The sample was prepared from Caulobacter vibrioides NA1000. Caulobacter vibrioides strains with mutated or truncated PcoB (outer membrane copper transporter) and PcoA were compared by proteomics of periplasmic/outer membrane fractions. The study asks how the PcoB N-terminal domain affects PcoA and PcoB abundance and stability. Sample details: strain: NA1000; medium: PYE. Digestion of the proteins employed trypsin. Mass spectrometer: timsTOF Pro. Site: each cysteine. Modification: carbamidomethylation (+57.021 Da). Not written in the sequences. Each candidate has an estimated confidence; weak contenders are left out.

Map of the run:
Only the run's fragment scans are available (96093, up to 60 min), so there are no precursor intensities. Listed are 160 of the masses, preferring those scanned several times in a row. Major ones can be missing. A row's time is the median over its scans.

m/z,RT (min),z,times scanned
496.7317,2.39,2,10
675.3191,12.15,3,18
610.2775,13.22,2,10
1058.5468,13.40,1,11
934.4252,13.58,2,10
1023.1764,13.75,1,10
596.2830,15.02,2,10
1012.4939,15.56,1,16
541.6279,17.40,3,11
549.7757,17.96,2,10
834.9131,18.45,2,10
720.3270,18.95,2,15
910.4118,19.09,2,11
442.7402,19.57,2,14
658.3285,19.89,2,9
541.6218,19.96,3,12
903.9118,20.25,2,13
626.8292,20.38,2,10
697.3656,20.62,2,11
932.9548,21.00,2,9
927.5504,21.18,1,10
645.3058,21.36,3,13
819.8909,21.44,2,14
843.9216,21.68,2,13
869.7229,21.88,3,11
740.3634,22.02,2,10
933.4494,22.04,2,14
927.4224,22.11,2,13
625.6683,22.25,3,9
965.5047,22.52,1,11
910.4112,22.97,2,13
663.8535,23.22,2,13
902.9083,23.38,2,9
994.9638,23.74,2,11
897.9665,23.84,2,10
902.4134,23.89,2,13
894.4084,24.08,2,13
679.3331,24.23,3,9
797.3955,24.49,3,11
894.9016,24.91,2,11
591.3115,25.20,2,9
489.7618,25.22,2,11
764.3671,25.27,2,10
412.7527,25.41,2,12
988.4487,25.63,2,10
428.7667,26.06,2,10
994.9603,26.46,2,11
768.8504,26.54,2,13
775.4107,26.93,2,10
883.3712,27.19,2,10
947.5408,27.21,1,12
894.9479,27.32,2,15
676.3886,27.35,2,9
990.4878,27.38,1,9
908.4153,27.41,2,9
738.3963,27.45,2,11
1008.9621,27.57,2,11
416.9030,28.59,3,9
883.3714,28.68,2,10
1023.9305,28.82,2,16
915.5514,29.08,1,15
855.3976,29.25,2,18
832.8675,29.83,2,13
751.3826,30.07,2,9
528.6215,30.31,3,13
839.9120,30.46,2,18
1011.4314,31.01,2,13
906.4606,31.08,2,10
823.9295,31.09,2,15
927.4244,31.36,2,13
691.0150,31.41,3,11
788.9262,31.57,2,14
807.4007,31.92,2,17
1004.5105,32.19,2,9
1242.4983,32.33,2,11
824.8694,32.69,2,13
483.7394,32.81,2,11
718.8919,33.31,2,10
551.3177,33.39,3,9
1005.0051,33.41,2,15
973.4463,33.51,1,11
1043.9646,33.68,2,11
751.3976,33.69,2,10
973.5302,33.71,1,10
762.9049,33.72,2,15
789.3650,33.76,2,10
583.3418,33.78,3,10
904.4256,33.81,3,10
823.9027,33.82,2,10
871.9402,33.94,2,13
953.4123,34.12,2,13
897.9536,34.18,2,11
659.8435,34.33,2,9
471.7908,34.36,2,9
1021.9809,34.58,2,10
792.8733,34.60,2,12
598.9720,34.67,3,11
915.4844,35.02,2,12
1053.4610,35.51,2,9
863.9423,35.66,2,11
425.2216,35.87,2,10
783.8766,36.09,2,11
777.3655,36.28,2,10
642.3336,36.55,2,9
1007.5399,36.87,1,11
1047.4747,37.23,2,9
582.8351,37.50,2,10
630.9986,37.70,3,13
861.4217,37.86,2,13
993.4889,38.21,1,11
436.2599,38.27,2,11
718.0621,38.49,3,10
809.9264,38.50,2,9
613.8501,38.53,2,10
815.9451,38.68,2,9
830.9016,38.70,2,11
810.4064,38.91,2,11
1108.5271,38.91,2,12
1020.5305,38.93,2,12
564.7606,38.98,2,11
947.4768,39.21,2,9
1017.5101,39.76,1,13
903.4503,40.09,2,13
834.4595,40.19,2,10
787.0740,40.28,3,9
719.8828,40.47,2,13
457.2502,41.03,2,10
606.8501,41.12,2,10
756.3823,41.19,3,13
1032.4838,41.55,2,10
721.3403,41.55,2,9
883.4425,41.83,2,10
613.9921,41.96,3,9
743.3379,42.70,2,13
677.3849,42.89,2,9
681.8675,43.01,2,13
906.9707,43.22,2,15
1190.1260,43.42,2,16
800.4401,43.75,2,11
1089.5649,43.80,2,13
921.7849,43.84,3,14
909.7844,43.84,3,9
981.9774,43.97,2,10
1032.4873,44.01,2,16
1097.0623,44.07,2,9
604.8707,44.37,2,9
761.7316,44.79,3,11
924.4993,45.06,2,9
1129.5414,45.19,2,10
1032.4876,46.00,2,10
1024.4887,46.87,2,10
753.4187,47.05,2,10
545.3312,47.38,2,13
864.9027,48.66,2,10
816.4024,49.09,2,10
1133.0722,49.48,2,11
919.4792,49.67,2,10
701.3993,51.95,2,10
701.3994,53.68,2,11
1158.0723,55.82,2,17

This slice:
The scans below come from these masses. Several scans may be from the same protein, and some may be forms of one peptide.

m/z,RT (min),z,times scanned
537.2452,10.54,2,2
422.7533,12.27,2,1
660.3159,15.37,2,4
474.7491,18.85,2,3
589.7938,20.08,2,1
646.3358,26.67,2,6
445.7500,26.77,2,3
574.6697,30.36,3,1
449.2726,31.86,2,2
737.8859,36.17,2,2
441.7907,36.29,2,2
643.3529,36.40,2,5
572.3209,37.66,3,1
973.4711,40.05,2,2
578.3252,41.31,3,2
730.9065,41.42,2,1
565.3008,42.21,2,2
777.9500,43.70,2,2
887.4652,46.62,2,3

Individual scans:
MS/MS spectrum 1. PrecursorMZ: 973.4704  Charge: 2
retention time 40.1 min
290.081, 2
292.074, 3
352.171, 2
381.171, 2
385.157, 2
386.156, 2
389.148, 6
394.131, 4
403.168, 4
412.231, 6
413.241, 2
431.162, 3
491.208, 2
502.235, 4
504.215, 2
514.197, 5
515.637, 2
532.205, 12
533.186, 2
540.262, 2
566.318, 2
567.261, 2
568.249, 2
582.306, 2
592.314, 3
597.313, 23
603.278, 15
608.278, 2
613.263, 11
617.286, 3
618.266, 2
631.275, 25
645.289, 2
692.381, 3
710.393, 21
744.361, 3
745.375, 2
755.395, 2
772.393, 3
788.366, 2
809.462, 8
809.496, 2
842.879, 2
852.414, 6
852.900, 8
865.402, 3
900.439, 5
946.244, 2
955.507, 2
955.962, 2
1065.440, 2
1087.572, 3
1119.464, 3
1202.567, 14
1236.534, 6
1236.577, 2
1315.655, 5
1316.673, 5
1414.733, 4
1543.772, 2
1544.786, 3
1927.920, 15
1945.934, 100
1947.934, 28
Best match: EICEVLDDYVIGQGHAK (99%)
From: ATP-dependent Clp protease ATP-binding subunit ClpX (clpX, B8GX14)
Peak annotations:
ion	m/z
y4	412.231
y6 +GQ	597.313
y7 +I	710.393
y8 +V	809.462
y10 +DY	1087.572
y11 +D	1202.567
y12 +L	1315.655
y13 +V	1414.733
y14 +E	1543.772
y14^2+	772.393
y15^2+ +C	852.414
b3 +EIC	403.168
b4 +E	532.205
b5 +V	631.275
b6 +L	744.361
b10	1236.534
y9-17	955.507
y16-17^2+	900.439
b3-18	385.157
b4-18	514.197
b5-18	613.263
b9-18	1119.464
a4	504.215
a5	603.278
parent	1945.934
internal CEV	389.148
internal ICEV	502.235
y14 isotope	1544.786

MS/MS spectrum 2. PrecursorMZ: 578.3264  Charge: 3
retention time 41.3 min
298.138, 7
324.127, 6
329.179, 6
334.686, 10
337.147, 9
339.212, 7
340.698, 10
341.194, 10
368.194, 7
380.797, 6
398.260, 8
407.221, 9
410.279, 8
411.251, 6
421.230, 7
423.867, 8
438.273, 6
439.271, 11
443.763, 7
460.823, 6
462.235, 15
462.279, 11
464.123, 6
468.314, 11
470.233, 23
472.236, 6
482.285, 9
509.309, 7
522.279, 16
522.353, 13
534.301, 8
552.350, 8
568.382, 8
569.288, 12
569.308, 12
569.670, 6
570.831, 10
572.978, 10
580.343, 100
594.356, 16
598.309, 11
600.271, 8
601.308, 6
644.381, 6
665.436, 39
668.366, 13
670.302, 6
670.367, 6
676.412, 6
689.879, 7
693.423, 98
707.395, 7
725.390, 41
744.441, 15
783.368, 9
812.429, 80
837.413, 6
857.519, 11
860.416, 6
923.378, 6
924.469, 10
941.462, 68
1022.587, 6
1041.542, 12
Best match: PQLVAALVESGVVEHGK (99%)
From: Dual-specificity RNA methyltransferase RlmN (rlmN, B8GXM4)
Peak annotations:
ion	m/z
y3 +HGK	341.194
y4 +E	470.233
y5 +V	569.308
y6 +V	668.366
y6^2+	334.686
y7 +G	725.390
y8 +S	812.429
y9 +E	941.462
b4	438.273
b5 +A	509.309
b6 +A	580.343
b7 +L	693.423
y7-18	707.395
y9-18^2+	462.235
b7-17	676.412
a6	552.350
a7	665.436
internal EHG	324.127

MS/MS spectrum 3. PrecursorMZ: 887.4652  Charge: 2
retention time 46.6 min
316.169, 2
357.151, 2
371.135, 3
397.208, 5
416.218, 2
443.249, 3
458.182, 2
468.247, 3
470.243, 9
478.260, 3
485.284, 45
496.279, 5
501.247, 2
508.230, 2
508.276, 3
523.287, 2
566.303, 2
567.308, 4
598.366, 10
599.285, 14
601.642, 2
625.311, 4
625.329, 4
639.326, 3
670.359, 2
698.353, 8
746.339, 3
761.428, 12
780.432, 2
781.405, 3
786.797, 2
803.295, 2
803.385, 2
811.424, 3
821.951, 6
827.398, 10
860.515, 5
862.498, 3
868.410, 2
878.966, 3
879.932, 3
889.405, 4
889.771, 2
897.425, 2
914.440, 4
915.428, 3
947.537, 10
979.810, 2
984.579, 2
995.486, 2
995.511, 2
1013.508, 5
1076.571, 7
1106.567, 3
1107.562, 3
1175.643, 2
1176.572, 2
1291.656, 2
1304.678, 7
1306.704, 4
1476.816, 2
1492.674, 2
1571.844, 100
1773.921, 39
Best match: MAPGIEVESVYIPGVGR (99%)
From: Dual-specificity RNA methyltransferase RlmN (rlmN, B8GXM4)
Peak annotations:
ion	m/z
y5	485.284
y6 +I	598.366
y7 +Y	761.428
y8 +V	860.515
y9 +S	947.537
y10 +E	1076.571
y11 +V	1175.643
y12 +E	1304.678
y15 +PGI	1571.844
y16^2+ +A	821.951
b5	470.243
b6 +E	599.285
b7 +V	698.353
b8 +E	827.398
b9 +S	914.440
b10 +V	1013.508
b11 +Y	1176.572
b10-18	995.486
a7	670.359
parent-17^2+	878.966
parent	1773.921
internal PGIE	397.208
internal PGIEV	496.279

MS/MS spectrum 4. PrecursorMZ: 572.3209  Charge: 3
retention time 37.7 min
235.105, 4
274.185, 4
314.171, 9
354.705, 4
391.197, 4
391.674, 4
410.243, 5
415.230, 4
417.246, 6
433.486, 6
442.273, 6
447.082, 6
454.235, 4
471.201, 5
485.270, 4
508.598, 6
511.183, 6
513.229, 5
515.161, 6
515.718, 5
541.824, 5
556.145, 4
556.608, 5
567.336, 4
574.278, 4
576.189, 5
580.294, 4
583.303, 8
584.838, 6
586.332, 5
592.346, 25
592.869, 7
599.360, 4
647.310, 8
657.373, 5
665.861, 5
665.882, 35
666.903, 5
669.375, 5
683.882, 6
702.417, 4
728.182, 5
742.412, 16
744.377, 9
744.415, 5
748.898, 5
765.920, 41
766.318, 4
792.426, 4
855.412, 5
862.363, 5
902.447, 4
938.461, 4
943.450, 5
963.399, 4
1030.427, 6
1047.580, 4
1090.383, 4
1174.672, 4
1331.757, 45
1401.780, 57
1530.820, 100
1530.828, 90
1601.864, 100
Best match: LAEAFTIARPEIVER (99%)
From: Dual-specificity RNA methyltransferase RlmN (rlmN, B8GXM4)
Peak annotations:
ion	m/z
y6	742.412
y8^2+ +AR	485.270
y9^2+ +I	541.824
y10^2+ +T	592.346
y11^2+ +F	665.882
y12 +A	1401.780
y13 +E	1530.828
y13^2+	765.920
y14 +A	1601.864
b3 +LAE	314.171
y11-17^2+	657.373
y14-18^2+	792.426

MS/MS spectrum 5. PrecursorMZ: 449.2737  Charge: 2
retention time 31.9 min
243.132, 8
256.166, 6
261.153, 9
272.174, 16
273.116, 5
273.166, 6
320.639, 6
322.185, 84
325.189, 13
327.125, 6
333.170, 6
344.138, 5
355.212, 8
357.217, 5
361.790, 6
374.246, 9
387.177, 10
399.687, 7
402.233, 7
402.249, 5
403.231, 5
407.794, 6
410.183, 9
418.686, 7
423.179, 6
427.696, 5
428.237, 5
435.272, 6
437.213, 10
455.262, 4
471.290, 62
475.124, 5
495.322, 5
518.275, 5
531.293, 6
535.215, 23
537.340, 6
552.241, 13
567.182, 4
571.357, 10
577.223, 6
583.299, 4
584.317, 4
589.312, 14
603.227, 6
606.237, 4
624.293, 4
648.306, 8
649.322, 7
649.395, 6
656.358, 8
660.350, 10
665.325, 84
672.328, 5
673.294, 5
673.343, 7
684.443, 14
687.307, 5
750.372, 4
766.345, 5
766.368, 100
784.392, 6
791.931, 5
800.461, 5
Best match: DVLVPLNK (90%)
From: Dual-specificity RNA methyltransferase RlmN (rlmN, B8GXM4)
Peak annotations:
ion	m/z
y2 +NK	261.153
y3 +L	374.246
y4 +P	471.290
y3-17	357.217

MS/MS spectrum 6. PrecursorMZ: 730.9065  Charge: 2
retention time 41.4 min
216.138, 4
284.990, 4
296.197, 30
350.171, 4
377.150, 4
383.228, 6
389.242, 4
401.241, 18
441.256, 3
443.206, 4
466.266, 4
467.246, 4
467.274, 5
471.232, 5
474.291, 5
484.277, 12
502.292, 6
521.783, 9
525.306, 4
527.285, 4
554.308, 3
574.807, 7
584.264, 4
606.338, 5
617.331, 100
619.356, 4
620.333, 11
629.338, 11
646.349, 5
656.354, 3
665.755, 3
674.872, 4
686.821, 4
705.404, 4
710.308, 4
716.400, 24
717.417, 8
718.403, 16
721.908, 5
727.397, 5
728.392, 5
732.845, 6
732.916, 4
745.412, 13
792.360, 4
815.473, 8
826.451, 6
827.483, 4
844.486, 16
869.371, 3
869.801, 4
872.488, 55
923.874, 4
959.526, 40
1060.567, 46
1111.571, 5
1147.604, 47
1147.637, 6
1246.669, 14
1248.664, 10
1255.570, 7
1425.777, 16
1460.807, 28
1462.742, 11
Best match: ITVSTSGVVPMLEK (99%)
From: Dual-specificity RNA methyltransferase RlmN (rlmN, B8GXM4)
Peak annotations:
ion	m/z
y3 +LEK	389.242
y5 +PM	617.331
y6 +V	716.400
y7 +V	815.473
y8 +G	872.488
y9 +S	959.526
y10 +T	1060.567
y11 +S	1147.604
y12 +V	1246.669
b4	401.241
b5 +T	502.292
b7 +SG	646.349
b8 +V	745.412
b9 +V	844.486
y10-18^2+	521.783
b3-18	296.197
b4-18	383.228
b5-18	484.277
b8-18	727.397
b9-18	826.451
a5	474.291
a8	717.417
parent-18^2+	721.908
parent	1460.807
internal VPML	441.256
internal PMLE	471.232

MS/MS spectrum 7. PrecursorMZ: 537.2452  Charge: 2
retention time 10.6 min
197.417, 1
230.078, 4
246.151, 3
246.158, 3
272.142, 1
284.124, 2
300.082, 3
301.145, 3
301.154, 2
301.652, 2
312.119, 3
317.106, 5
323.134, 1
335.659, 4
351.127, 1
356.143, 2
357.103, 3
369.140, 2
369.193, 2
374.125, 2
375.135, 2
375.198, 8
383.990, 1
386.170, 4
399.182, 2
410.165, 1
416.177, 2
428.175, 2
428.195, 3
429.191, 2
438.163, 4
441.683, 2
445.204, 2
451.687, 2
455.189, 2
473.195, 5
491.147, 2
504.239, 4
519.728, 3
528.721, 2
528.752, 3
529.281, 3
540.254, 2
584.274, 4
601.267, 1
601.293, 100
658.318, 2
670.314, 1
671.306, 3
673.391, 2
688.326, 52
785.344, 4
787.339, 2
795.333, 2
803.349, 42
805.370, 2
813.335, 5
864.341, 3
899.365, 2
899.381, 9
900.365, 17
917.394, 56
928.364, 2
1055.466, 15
Best match: GVNDSPEEAR (99%)
From: Dual-specificity RNA methyltransferase RlmN (rlmN, B8GXM4)
Peak annotations:
ion	m/z
y2 +AR	246.158
y3 +E	375.198
y4 +E	504.239
y5 +P	601.293
y5^2+	301.154
y6 +S	688.326
y7 +D	803.349
y8 +N	917.394
b4	386.170
b5 +S	473.195
b9	899.381
y5-17	584.274
y6-18	670.314
y6-17	671.306
y6-18^2+	335.659
y7-18	785.344
y8-17	900.365
b4-17	369.140
b5-18	455.189
a5	445.204
internal ND	230.078
internal NDS	317.106
internal PEE	356.143
internal VNDS	416.177

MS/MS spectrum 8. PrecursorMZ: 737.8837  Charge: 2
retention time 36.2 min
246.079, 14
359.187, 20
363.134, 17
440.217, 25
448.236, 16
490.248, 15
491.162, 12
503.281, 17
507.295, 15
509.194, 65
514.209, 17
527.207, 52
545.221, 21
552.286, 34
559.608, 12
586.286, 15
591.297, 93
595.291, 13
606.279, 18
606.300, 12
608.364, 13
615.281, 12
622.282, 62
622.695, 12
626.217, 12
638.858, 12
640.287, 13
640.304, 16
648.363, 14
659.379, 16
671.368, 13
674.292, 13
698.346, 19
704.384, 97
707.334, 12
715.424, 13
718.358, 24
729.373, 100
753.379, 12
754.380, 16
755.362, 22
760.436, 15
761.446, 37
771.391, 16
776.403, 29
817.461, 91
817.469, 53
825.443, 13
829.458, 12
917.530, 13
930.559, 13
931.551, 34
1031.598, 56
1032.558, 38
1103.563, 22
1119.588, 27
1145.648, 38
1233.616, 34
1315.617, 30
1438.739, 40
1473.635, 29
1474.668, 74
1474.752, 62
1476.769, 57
Best match: EAENTLLLTDEVK (99%)
From: LPS export ABC transporter periplasmic protein LptC (CCNA_01226, A0A0H3C7M2)
Peak annotations:
ion	m/z
y4	490.248
y5 +T	591.297
y6 +L	704.384
y7 +L	817.469
y8 +L	930.559
y9 +T	1031.598
y10 +N	1145.648
b5	545.221
b7 +LL	771.391
y9-18^2+	507.295
b5-18	527.207
b6-18	640.287
b7-18	753.379
parent-17^2+	729.373

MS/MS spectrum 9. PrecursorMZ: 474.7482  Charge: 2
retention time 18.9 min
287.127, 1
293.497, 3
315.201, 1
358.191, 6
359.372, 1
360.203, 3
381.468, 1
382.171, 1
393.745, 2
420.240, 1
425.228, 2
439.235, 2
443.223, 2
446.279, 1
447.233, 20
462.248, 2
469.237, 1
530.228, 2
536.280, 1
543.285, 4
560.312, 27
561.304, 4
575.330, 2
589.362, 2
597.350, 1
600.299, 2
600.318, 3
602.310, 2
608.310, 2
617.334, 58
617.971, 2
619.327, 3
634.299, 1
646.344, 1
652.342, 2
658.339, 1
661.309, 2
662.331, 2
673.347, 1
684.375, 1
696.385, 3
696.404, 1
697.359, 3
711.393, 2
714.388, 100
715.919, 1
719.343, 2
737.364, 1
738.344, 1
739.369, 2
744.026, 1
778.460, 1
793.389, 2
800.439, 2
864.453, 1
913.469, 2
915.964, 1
Best match: AYPGLSNAR (99%)
From: Dual-specificity RNA methyltransferase RlmN (rlmN, B8GXM4)
Peak annotations:
ion	m/z
y3 +NAR	360.203
y4 +S	447.233
y5 +L	560.312
y6 +G	617.334
y7 +P	714.388
y8^2+ +Y	439.235
y5-17	543.285
y6-17	600.318
y7-18	696.385
y7-17	697.359

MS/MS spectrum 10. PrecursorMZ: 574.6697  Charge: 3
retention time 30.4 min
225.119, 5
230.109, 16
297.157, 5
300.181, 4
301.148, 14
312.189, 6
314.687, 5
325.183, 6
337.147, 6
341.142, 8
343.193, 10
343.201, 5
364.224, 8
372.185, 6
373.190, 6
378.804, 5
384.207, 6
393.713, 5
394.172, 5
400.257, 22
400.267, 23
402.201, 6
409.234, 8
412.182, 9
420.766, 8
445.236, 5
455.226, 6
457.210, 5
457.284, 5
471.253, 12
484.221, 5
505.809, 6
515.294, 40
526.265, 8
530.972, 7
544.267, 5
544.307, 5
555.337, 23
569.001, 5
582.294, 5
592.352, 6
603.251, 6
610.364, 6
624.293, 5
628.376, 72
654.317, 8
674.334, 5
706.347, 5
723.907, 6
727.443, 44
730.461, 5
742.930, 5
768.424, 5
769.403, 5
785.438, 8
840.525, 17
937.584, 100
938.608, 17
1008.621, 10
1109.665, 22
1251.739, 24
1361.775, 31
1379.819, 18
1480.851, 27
Best match: LQTQAATAPLVLDKPR (99%)
From: LPS export ABC transporter periplasmic protein LptC (CCNA_01226, A0A0H3C7M2)
Peak annotations:
ion	m/z
y3 +KPR	400.267
y4 +D	515.294
y5 +L	628.376
y5^2+	314.687
y6 +V	727.443
y6^2+	364.224
y7 +L	840.525
y7^2+	420.766
y8 +P	937.584
y9 +A	1008.621
y10 +T	1109.665
y10^2+	555.337
y12 +AA	1251.739
y13 +Q	1379.819
y14 +T	1480.851
b3 +LQT	343.201
b4 +Q	471.253
y5-18	610.364
y13-18	1361.775
b2-17	225.119
b3-18	325.183
parent-17^3+	569.001
internal TQA	301.148
internal TQAA	372.185

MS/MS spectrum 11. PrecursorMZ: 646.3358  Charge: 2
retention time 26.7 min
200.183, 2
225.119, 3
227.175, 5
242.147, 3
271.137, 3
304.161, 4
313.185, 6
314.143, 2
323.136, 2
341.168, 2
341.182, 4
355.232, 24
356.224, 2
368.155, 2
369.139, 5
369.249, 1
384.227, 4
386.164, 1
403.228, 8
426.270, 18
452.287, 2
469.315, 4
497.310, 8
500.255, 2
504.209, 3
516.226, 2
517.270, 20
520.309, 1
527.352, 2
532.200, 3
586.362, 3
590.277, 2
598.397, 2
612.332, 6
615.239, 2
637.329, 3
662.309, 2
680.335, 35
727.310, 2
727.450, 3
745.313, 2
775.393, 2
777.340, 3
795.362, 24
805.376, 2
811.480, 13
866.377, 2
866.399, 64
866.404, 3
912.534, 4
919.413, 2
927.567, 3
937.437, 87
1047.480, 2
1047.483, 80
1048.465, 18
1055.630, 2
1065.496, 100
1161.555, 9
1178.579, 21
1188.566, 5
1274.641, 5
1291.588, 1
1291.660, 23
Best match: LLQAADYNVER (99%)
From: ATP-dependent Clp protease ATP-binding subunit ClpX (clpX, B8GX14)
Peak annotations:
ion	m/z
y2 +ER	304.161
y3 +V	403.228
y4 +N	517.270
y5 +Y	680.335
y6 +D	795.362
y7 +A	866.399
y8 +A	937.437
y9 +Q	1065.496
y10 +L	1178.579
b2 +LL	227.175
b3 +Q	355.232
b4 +A	426.270
b5 +A	497.310
b6 +D	612.332
b7 +Y	775.393
y9-18	1047.483
y9-17	1048.465
y10-17	1161.555
a5	469.315
parent-18^2+	637.329
parent	1291.660
internal LQ	242.147
internal QAA	271.137
internal LQA	313.185
internal LQAA	384.227
internal QAAD	386.164

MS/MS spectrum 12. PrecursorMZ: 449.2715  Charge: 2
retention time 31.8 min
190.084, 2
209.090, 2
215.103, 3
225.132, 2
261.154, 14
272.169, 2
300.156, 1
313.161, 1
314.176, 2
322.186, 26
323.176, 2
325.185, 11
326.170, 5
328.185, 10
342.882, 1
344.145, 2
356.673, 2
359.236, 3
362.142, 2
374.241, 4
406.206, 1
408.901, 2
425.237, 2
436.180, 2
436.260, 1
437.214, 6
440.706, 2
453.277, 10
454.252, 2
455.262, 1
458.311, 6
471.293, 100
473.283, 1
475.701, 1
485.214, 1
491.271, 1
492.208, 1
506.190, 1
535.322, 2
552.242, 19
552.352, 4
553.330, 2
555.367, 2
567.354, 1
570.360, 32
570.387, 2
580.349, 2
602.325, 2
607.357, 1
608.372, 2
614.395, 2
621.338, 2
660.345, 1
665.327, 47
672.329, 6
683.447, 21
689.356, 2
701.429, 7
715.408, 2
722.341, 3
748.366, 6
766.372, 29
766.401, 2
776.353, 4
Same precursor as scan 5 and at about the same time. Recurring here: that scan's y2, y3 and y4.
Best match: DVLVPLNK (99%)
From: Dual-specificity RNA methyltransferase RlmN (rlmN, B8GXM4)
Peak annotations:
ion	m/z
y2 +NK	261.154
y3 +L	374.241
y4 +P	471.293
y5 +V	570.360
y6 +L	683.447
b2 +DV	215.103
b3 +L	328.185
y5-17	553.330
internal PLN	325.185

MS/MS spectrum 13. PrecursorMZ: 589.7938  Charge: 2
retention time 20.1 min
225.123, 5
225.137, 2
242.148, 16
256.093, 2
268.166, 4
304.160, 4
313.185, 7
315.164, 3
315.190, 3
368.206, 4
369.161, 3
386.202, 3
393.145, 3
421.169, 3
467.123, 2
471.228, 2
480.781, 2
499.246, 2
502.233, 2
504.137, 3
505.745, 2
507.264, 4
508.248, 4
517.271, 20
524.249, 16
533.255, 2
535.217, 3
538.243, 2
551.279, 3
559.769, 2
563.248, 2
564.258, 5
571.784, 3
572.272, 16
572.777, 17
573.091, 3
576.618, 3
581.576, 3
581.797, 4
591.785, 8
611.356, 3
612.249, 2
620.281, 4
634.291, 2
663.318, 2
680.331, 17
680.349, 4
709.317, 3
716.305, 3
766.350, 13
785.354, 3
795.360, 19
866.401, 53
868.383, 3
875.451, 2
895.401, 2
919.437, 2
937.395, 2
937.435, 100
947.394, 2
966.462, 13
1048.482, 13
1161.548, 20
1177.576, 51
Against scan 11, this peptide measures about 113.08 Da lighter. The peaks in common include that scan's y2, y4, y5, y6, y7 and y8. Moved by the same mass: scan 11's b3 to 242.148 (b2 here), b4 to 313.185 (b3 here), b6 to 499.246 (b5 here).
Best match: LQAADYNVER (99%)
From: ATP-dependent Clp protease ATP-binding subunit ClpX (clpX, B8GX14)
Peak annotations:
ion	m/z
y2 +ER	304.160
y4 +NV	517.271
y5 +Y	680.331
y6 +D	795.360
y7 +A	866.401
y8 +A	937.435
y9^2+ +Q	533.255
b2 +LQ	242.148
b3 +A	313.185
b5 +AD	499.246
y3-17	386.202
y5-17	663.318
y8-18	919.437
y9-17	1048.482
y9-18^2+	524.249
b2-17	225.123
internal AADY	421.169

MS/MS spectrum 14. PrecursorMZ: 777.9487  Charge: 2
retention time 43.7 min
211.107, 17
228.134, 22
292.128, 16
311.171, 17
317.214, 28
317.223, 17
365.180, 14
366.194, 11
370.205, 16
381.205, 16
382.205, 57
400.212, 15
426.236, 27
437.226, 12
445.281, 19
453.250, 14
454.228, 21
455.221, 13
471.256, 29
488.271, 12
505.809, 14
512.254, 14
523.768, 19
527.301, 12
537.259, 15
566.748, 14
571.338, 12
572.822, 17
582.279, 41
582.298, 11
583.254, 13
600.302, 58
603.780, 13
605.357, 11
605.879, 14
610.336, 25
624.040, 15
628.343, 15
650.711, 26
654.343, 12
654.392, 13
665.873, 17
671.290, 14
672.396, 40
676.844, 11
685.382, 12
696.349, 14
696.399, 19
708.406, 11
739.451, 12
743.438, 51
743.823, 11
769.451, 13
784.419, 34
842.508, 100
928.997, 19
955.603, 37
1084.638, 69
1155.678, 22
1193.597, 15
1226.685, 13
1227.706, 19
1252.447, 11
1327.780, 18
Best match: NLTAAEIVAQVQVAK (99%)
From: Dual-specificity RNA methyltransferase RlmN (rlmN, B8GXM4)
Peak annotations:
ion	m/z
y3 +VAK	317.214
y4 +Q	445.281
y6 +QV	672.396
y7 +A	743.438
y8 +V	842.508
y9 +I	955.603
y10 +E	1084.638
y11 +A	1155.678
y13 +TA	1327.780
b2 +NL	228.134
b4 +TA	400.212
b5 +A	471.256
b6 +E	600.302
y12-17^2+	605.357
b2-17	211.107
b3-18	311.171
b4-18	382.205
b5-18	453.250
b5-17	454.228
b6-18	582.279
b7-17	696.349

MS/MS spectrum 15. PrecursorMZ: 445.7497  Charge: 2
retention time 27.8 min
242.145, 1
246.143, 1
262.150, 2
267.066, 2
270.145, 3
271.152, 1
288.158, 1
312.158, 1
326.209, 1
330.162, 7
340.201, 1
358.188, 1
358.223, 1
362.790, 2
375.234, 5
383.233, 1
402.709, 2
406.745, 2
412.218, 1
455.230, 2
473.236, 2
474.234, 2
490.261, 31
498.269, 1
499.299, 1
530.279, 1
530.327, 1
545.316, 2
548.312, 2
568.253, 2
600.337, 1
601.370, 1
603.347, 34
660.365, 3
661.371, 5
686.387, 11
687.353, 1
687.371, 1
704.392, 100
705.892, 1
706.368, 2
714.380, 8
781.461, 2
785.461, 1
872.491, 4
Best match: SVTLDLSR (99%)
From: Dual-specificity RNA methyltransferase RlmN (rlmN, B8GXM4)
Peak annotations:
ion	m/z
y2 +SR	262.150
y3 +L	375.234
y4 +D	490.261
y5 +L	603.347
y6 +T	704.392
b3 +SVT	288.158
y4-17	473.236
y6-18	686.387
y6-17	687.371
b3-18	270.145
internal TLD	330.162

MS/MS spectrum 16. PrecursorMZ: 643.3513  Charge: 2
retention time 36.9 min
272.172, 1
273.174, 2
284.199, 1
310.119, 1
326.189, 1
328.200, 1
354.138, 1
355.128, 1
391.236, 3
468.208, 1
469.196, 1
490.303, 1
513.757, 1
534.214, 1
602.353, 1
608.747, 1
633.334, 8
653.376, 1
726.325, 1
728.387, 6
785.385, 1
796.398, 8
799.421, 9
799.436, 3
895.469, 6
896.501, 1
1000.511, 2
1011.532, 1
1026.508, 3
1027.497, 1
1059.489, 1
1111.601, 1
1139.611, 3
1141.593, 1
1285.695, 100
Best match: RVTFEYVMLK (99%)
From: Dual-specificity RNA methyltransferase RlmN (rlmN, B8GXM4)
Peak annotations:
ion	m/z
y3 +MLK	391.236
y4 +V	490.303
y5 +Y	653.376
b5	633.334
b6 +Y	796.398
b7 +V	895.469
b8 +M	1026.508
b8^2+	513.757
parent	1285.695

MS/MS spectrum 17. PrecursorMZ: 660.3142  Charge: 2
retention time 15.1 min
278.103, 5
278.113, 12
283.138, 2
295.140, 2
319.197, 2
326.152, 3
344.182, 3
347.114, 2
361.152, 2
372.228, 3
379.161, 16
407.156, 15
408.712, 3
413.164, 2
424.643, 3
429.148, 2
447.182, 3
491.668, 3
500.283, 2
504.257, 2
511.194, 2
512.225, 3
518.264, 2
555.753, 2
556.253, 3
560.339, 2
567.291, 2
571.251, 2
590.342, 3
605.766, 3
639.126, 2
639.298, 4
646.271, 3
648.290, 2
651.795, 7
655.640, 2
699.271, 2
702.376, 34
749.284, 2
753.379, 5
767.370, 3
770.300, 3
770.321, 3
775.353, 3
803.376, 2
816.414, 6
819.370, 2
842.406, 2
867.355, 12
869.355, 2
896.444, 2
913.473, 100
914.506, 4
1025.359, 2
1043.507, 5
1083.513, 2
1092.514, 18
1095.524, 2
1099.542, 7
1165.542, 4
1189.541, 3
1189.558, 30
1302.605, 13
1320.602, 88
Best match: GYGEPNPSQATAK (99%)
From: LPS export ABC transporter periplasmic protein LptC (CCNA_01226, A0A0H3C7M2)
Peak annotations:
ion	m/z
y3 +TAK	319.197
y7	702.376
y8 +N	816.414
y8^2+	408.712
y9 +P	913.473
y11 +GE	1099.542
b3 +GYG	278.113
b4 +E	407.156
y4-18	372.228
y5-18	500.283
y9-17	896.444
a4	379.161
parent-17^2+	651.795
Another precursor seems to contribute: MPPKPAMSGMHH [z=2] - b3 326.152, y6 699.271, b7 753.379, y8 867.355, y11 1189.558

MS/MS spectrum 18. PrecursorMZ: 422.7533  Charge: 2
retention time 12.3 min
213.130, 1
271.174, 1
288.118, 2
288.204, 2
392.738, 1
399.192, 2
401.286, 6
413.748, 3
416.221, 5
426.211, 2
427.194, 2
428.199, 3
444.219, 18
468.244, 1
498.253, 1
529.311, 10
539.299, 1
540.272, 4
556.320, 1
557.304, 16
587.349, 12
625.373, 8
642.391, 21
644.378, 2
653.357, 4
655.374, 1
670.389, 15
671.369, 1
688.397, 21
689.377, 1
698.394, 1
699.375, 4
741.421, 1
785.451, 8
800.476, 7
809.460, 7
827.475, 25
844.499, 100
Best match: RTGEILR (99%)
From: ATP-dependent Clp protease ATP-binding subunit ClpX (clpX, B8GX14)
Peak annotations:
ion	m/z
y2 +LR	288.204
y3 +I	401.286
y5 +GE	587.349
y6 +T	688.397
b4	444.219
b5 +I	557.304
b6 +L	670.389
y2-17	271.174
y6-17	671.369
b4-18	426.211
b4-17	427.194
b5-17	540.272
b6-17	653.357
a4	416.221
a5	529.311
a6	642.391
parent-18^2+	413.748
parent	844.499
internal TGE	288.118

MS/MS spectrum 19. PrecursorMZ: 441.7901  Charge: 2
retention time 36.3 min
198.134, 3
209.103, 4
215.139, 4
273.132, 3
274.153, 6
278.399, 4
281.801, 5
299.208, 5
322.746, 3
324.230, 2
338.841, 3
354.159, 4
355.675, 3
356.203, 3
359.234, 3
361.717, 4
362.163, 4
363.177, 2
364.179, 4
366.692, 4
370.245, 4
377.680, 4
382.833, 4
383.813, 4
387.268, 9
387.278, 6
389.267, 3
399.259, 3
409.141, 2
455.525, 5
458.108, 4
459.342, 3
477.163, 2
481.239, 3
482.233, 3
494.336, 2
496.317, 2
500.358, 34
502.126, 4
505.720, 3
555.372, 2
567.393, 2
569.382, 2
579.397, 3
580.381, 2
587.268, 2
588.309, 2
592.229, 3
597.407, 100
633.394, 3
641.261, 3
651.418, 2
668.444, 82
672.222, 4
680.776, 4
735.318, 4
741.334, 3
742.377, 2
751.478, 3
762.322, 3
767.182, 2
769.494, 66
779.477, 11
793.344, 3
Best match: LTAPLLVR (99%)
From: LPS export ABC transporter periplasmic protein LptC (CCNA_01226, A0A0H3C7M2)
Peak annotations:
ion	m/z
y3 +LVR	387.268
y4 +L	500.358
y5 +P	597.407
y5^2+	299.208
y6 +A	668.444
y7 +T	769.494
b2 +LT	215.139
b5 +APL	496.317
y3-17	370.245
y5-17	580.381
y6-17	651.418
y7-18	751.478
internal PLL	324.230

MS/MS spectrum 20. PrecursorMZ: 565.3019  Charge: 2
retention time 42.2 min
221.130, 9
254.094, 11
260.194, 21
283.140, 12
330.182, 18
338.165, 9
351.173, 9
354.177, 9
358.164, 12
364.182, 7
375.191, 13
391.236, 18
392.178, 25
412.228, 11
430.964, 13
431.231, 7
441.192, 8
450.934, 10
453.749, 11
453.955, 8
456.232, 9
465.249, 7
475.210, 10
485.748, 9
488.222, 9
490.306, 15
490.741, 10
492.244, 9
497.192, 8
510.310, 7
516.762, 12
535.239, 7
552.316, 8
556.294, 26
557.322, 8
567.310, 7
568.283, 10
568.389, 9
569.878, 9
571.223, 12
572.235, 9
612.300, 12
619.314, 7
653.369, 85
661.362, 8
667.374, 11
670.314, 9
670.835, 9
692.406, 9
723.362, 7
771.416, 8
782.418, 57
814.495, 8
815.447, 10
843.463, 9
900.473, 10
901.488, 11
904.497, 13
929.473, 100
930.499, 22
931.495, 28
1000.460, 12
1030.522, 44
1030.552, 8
Relative to scan 16, the neutral mass is about 156.10 Da lighter. The peaks in common include scan 16's y3, y4 and y5.
Best match: VTFEYVMLK (99%)
From: Dual-specificity RNA methyltransferase RlmN (rlmN, B8GXM4)
Peak annotations:
ion	m/z
y2 +LK	260.194
y3 +M	391.236
y4 +V	490.306
y5 +Y	653.369
y6 +E	782.418
y7 +F	929.473
y7^2+	465.249
y8 +T	1030.522
y7-18^2+	456.232
b3-18	330.182
parent-18^2+	556.294
internal EYV	392.178

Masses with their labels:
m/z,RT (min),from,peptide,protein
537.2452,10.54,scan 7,GVNDSPEEAR,rlmN
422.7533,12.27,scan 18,RTGEILR,clpX
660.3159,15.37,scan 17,GYGEPNPSQATAK,LPS export ABC transporter periplasmic protein LptC (A0A0H3C7M2)
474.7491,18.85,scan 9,AYPGLSNAR,rlmN
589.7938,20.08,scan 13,LQAADYNVER,clpX
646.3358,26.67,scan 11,LLQAADYNVER,clpX
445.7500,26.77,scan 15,SVTLDLSR,rlmN
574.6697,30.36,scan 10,LQTQAATAPLVLDKPR,LPS export ABC transporter periplasmic protein LptC (A0A0H3C7M2)
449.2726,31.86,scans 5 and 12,DVLVPLNK,rlmN
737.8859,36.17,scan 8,EAENTLLLTDEVK,LPS export ABC transporter periplasmic protein LptC (A0A0H3C7M2)
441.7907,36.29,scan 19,LTAPLLVR,LPS export ABC transporter periplasmic protein LptC (A0A0H3C7M2)
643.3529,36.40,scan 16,RVTFEYVMLK,rlmN
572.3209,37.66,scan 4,LAEAFTIARPEIVER,rlmN
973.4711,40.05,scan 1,EICEVLDDYVIGQGHAK,clpX
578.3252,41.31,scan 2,PQLVAALVESGVVEHGK,rlmN
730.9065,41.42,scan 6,ITVSTSGVVPMLEK,rlmN
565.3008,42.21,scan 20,VTFEYVMLK,rlmN
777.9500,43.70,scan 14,NLTAAEIVAQVQVAK,rlmN
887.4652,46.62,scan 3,MAPGIEVESVYIPGVGR,rlmN

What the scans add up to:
- Scans 1, 11, 13 and 18: 4 peptides of ATP-dependent Clp protease ATP-binding subunit ClpX (clpX, B8GX14). These scans cover residues 68-84, 164-174 and 279-285 of its 420 residues.
- Scans 2, 3, 4, 5, 6, 7, 9, 12, 14, 15, 16 and 20: 11 peptides of Dual-specificity RNA methyltransferase RlmN (rlmN, B8GXM4). These scans cover residues 2-9, 33-49, 83-97, 111-127, 156-170, 223-236, 258-265 and 278-306 of its 404 residues.
- Scans 8, 10, 17 and 19: 4 peptides of LPS export ABC transporter periplasmic protein LptC (CCNA_01226, A0A0H3C7M2). These scans cover residues 61-76, 106-126 and 132-144 of its 210 residues.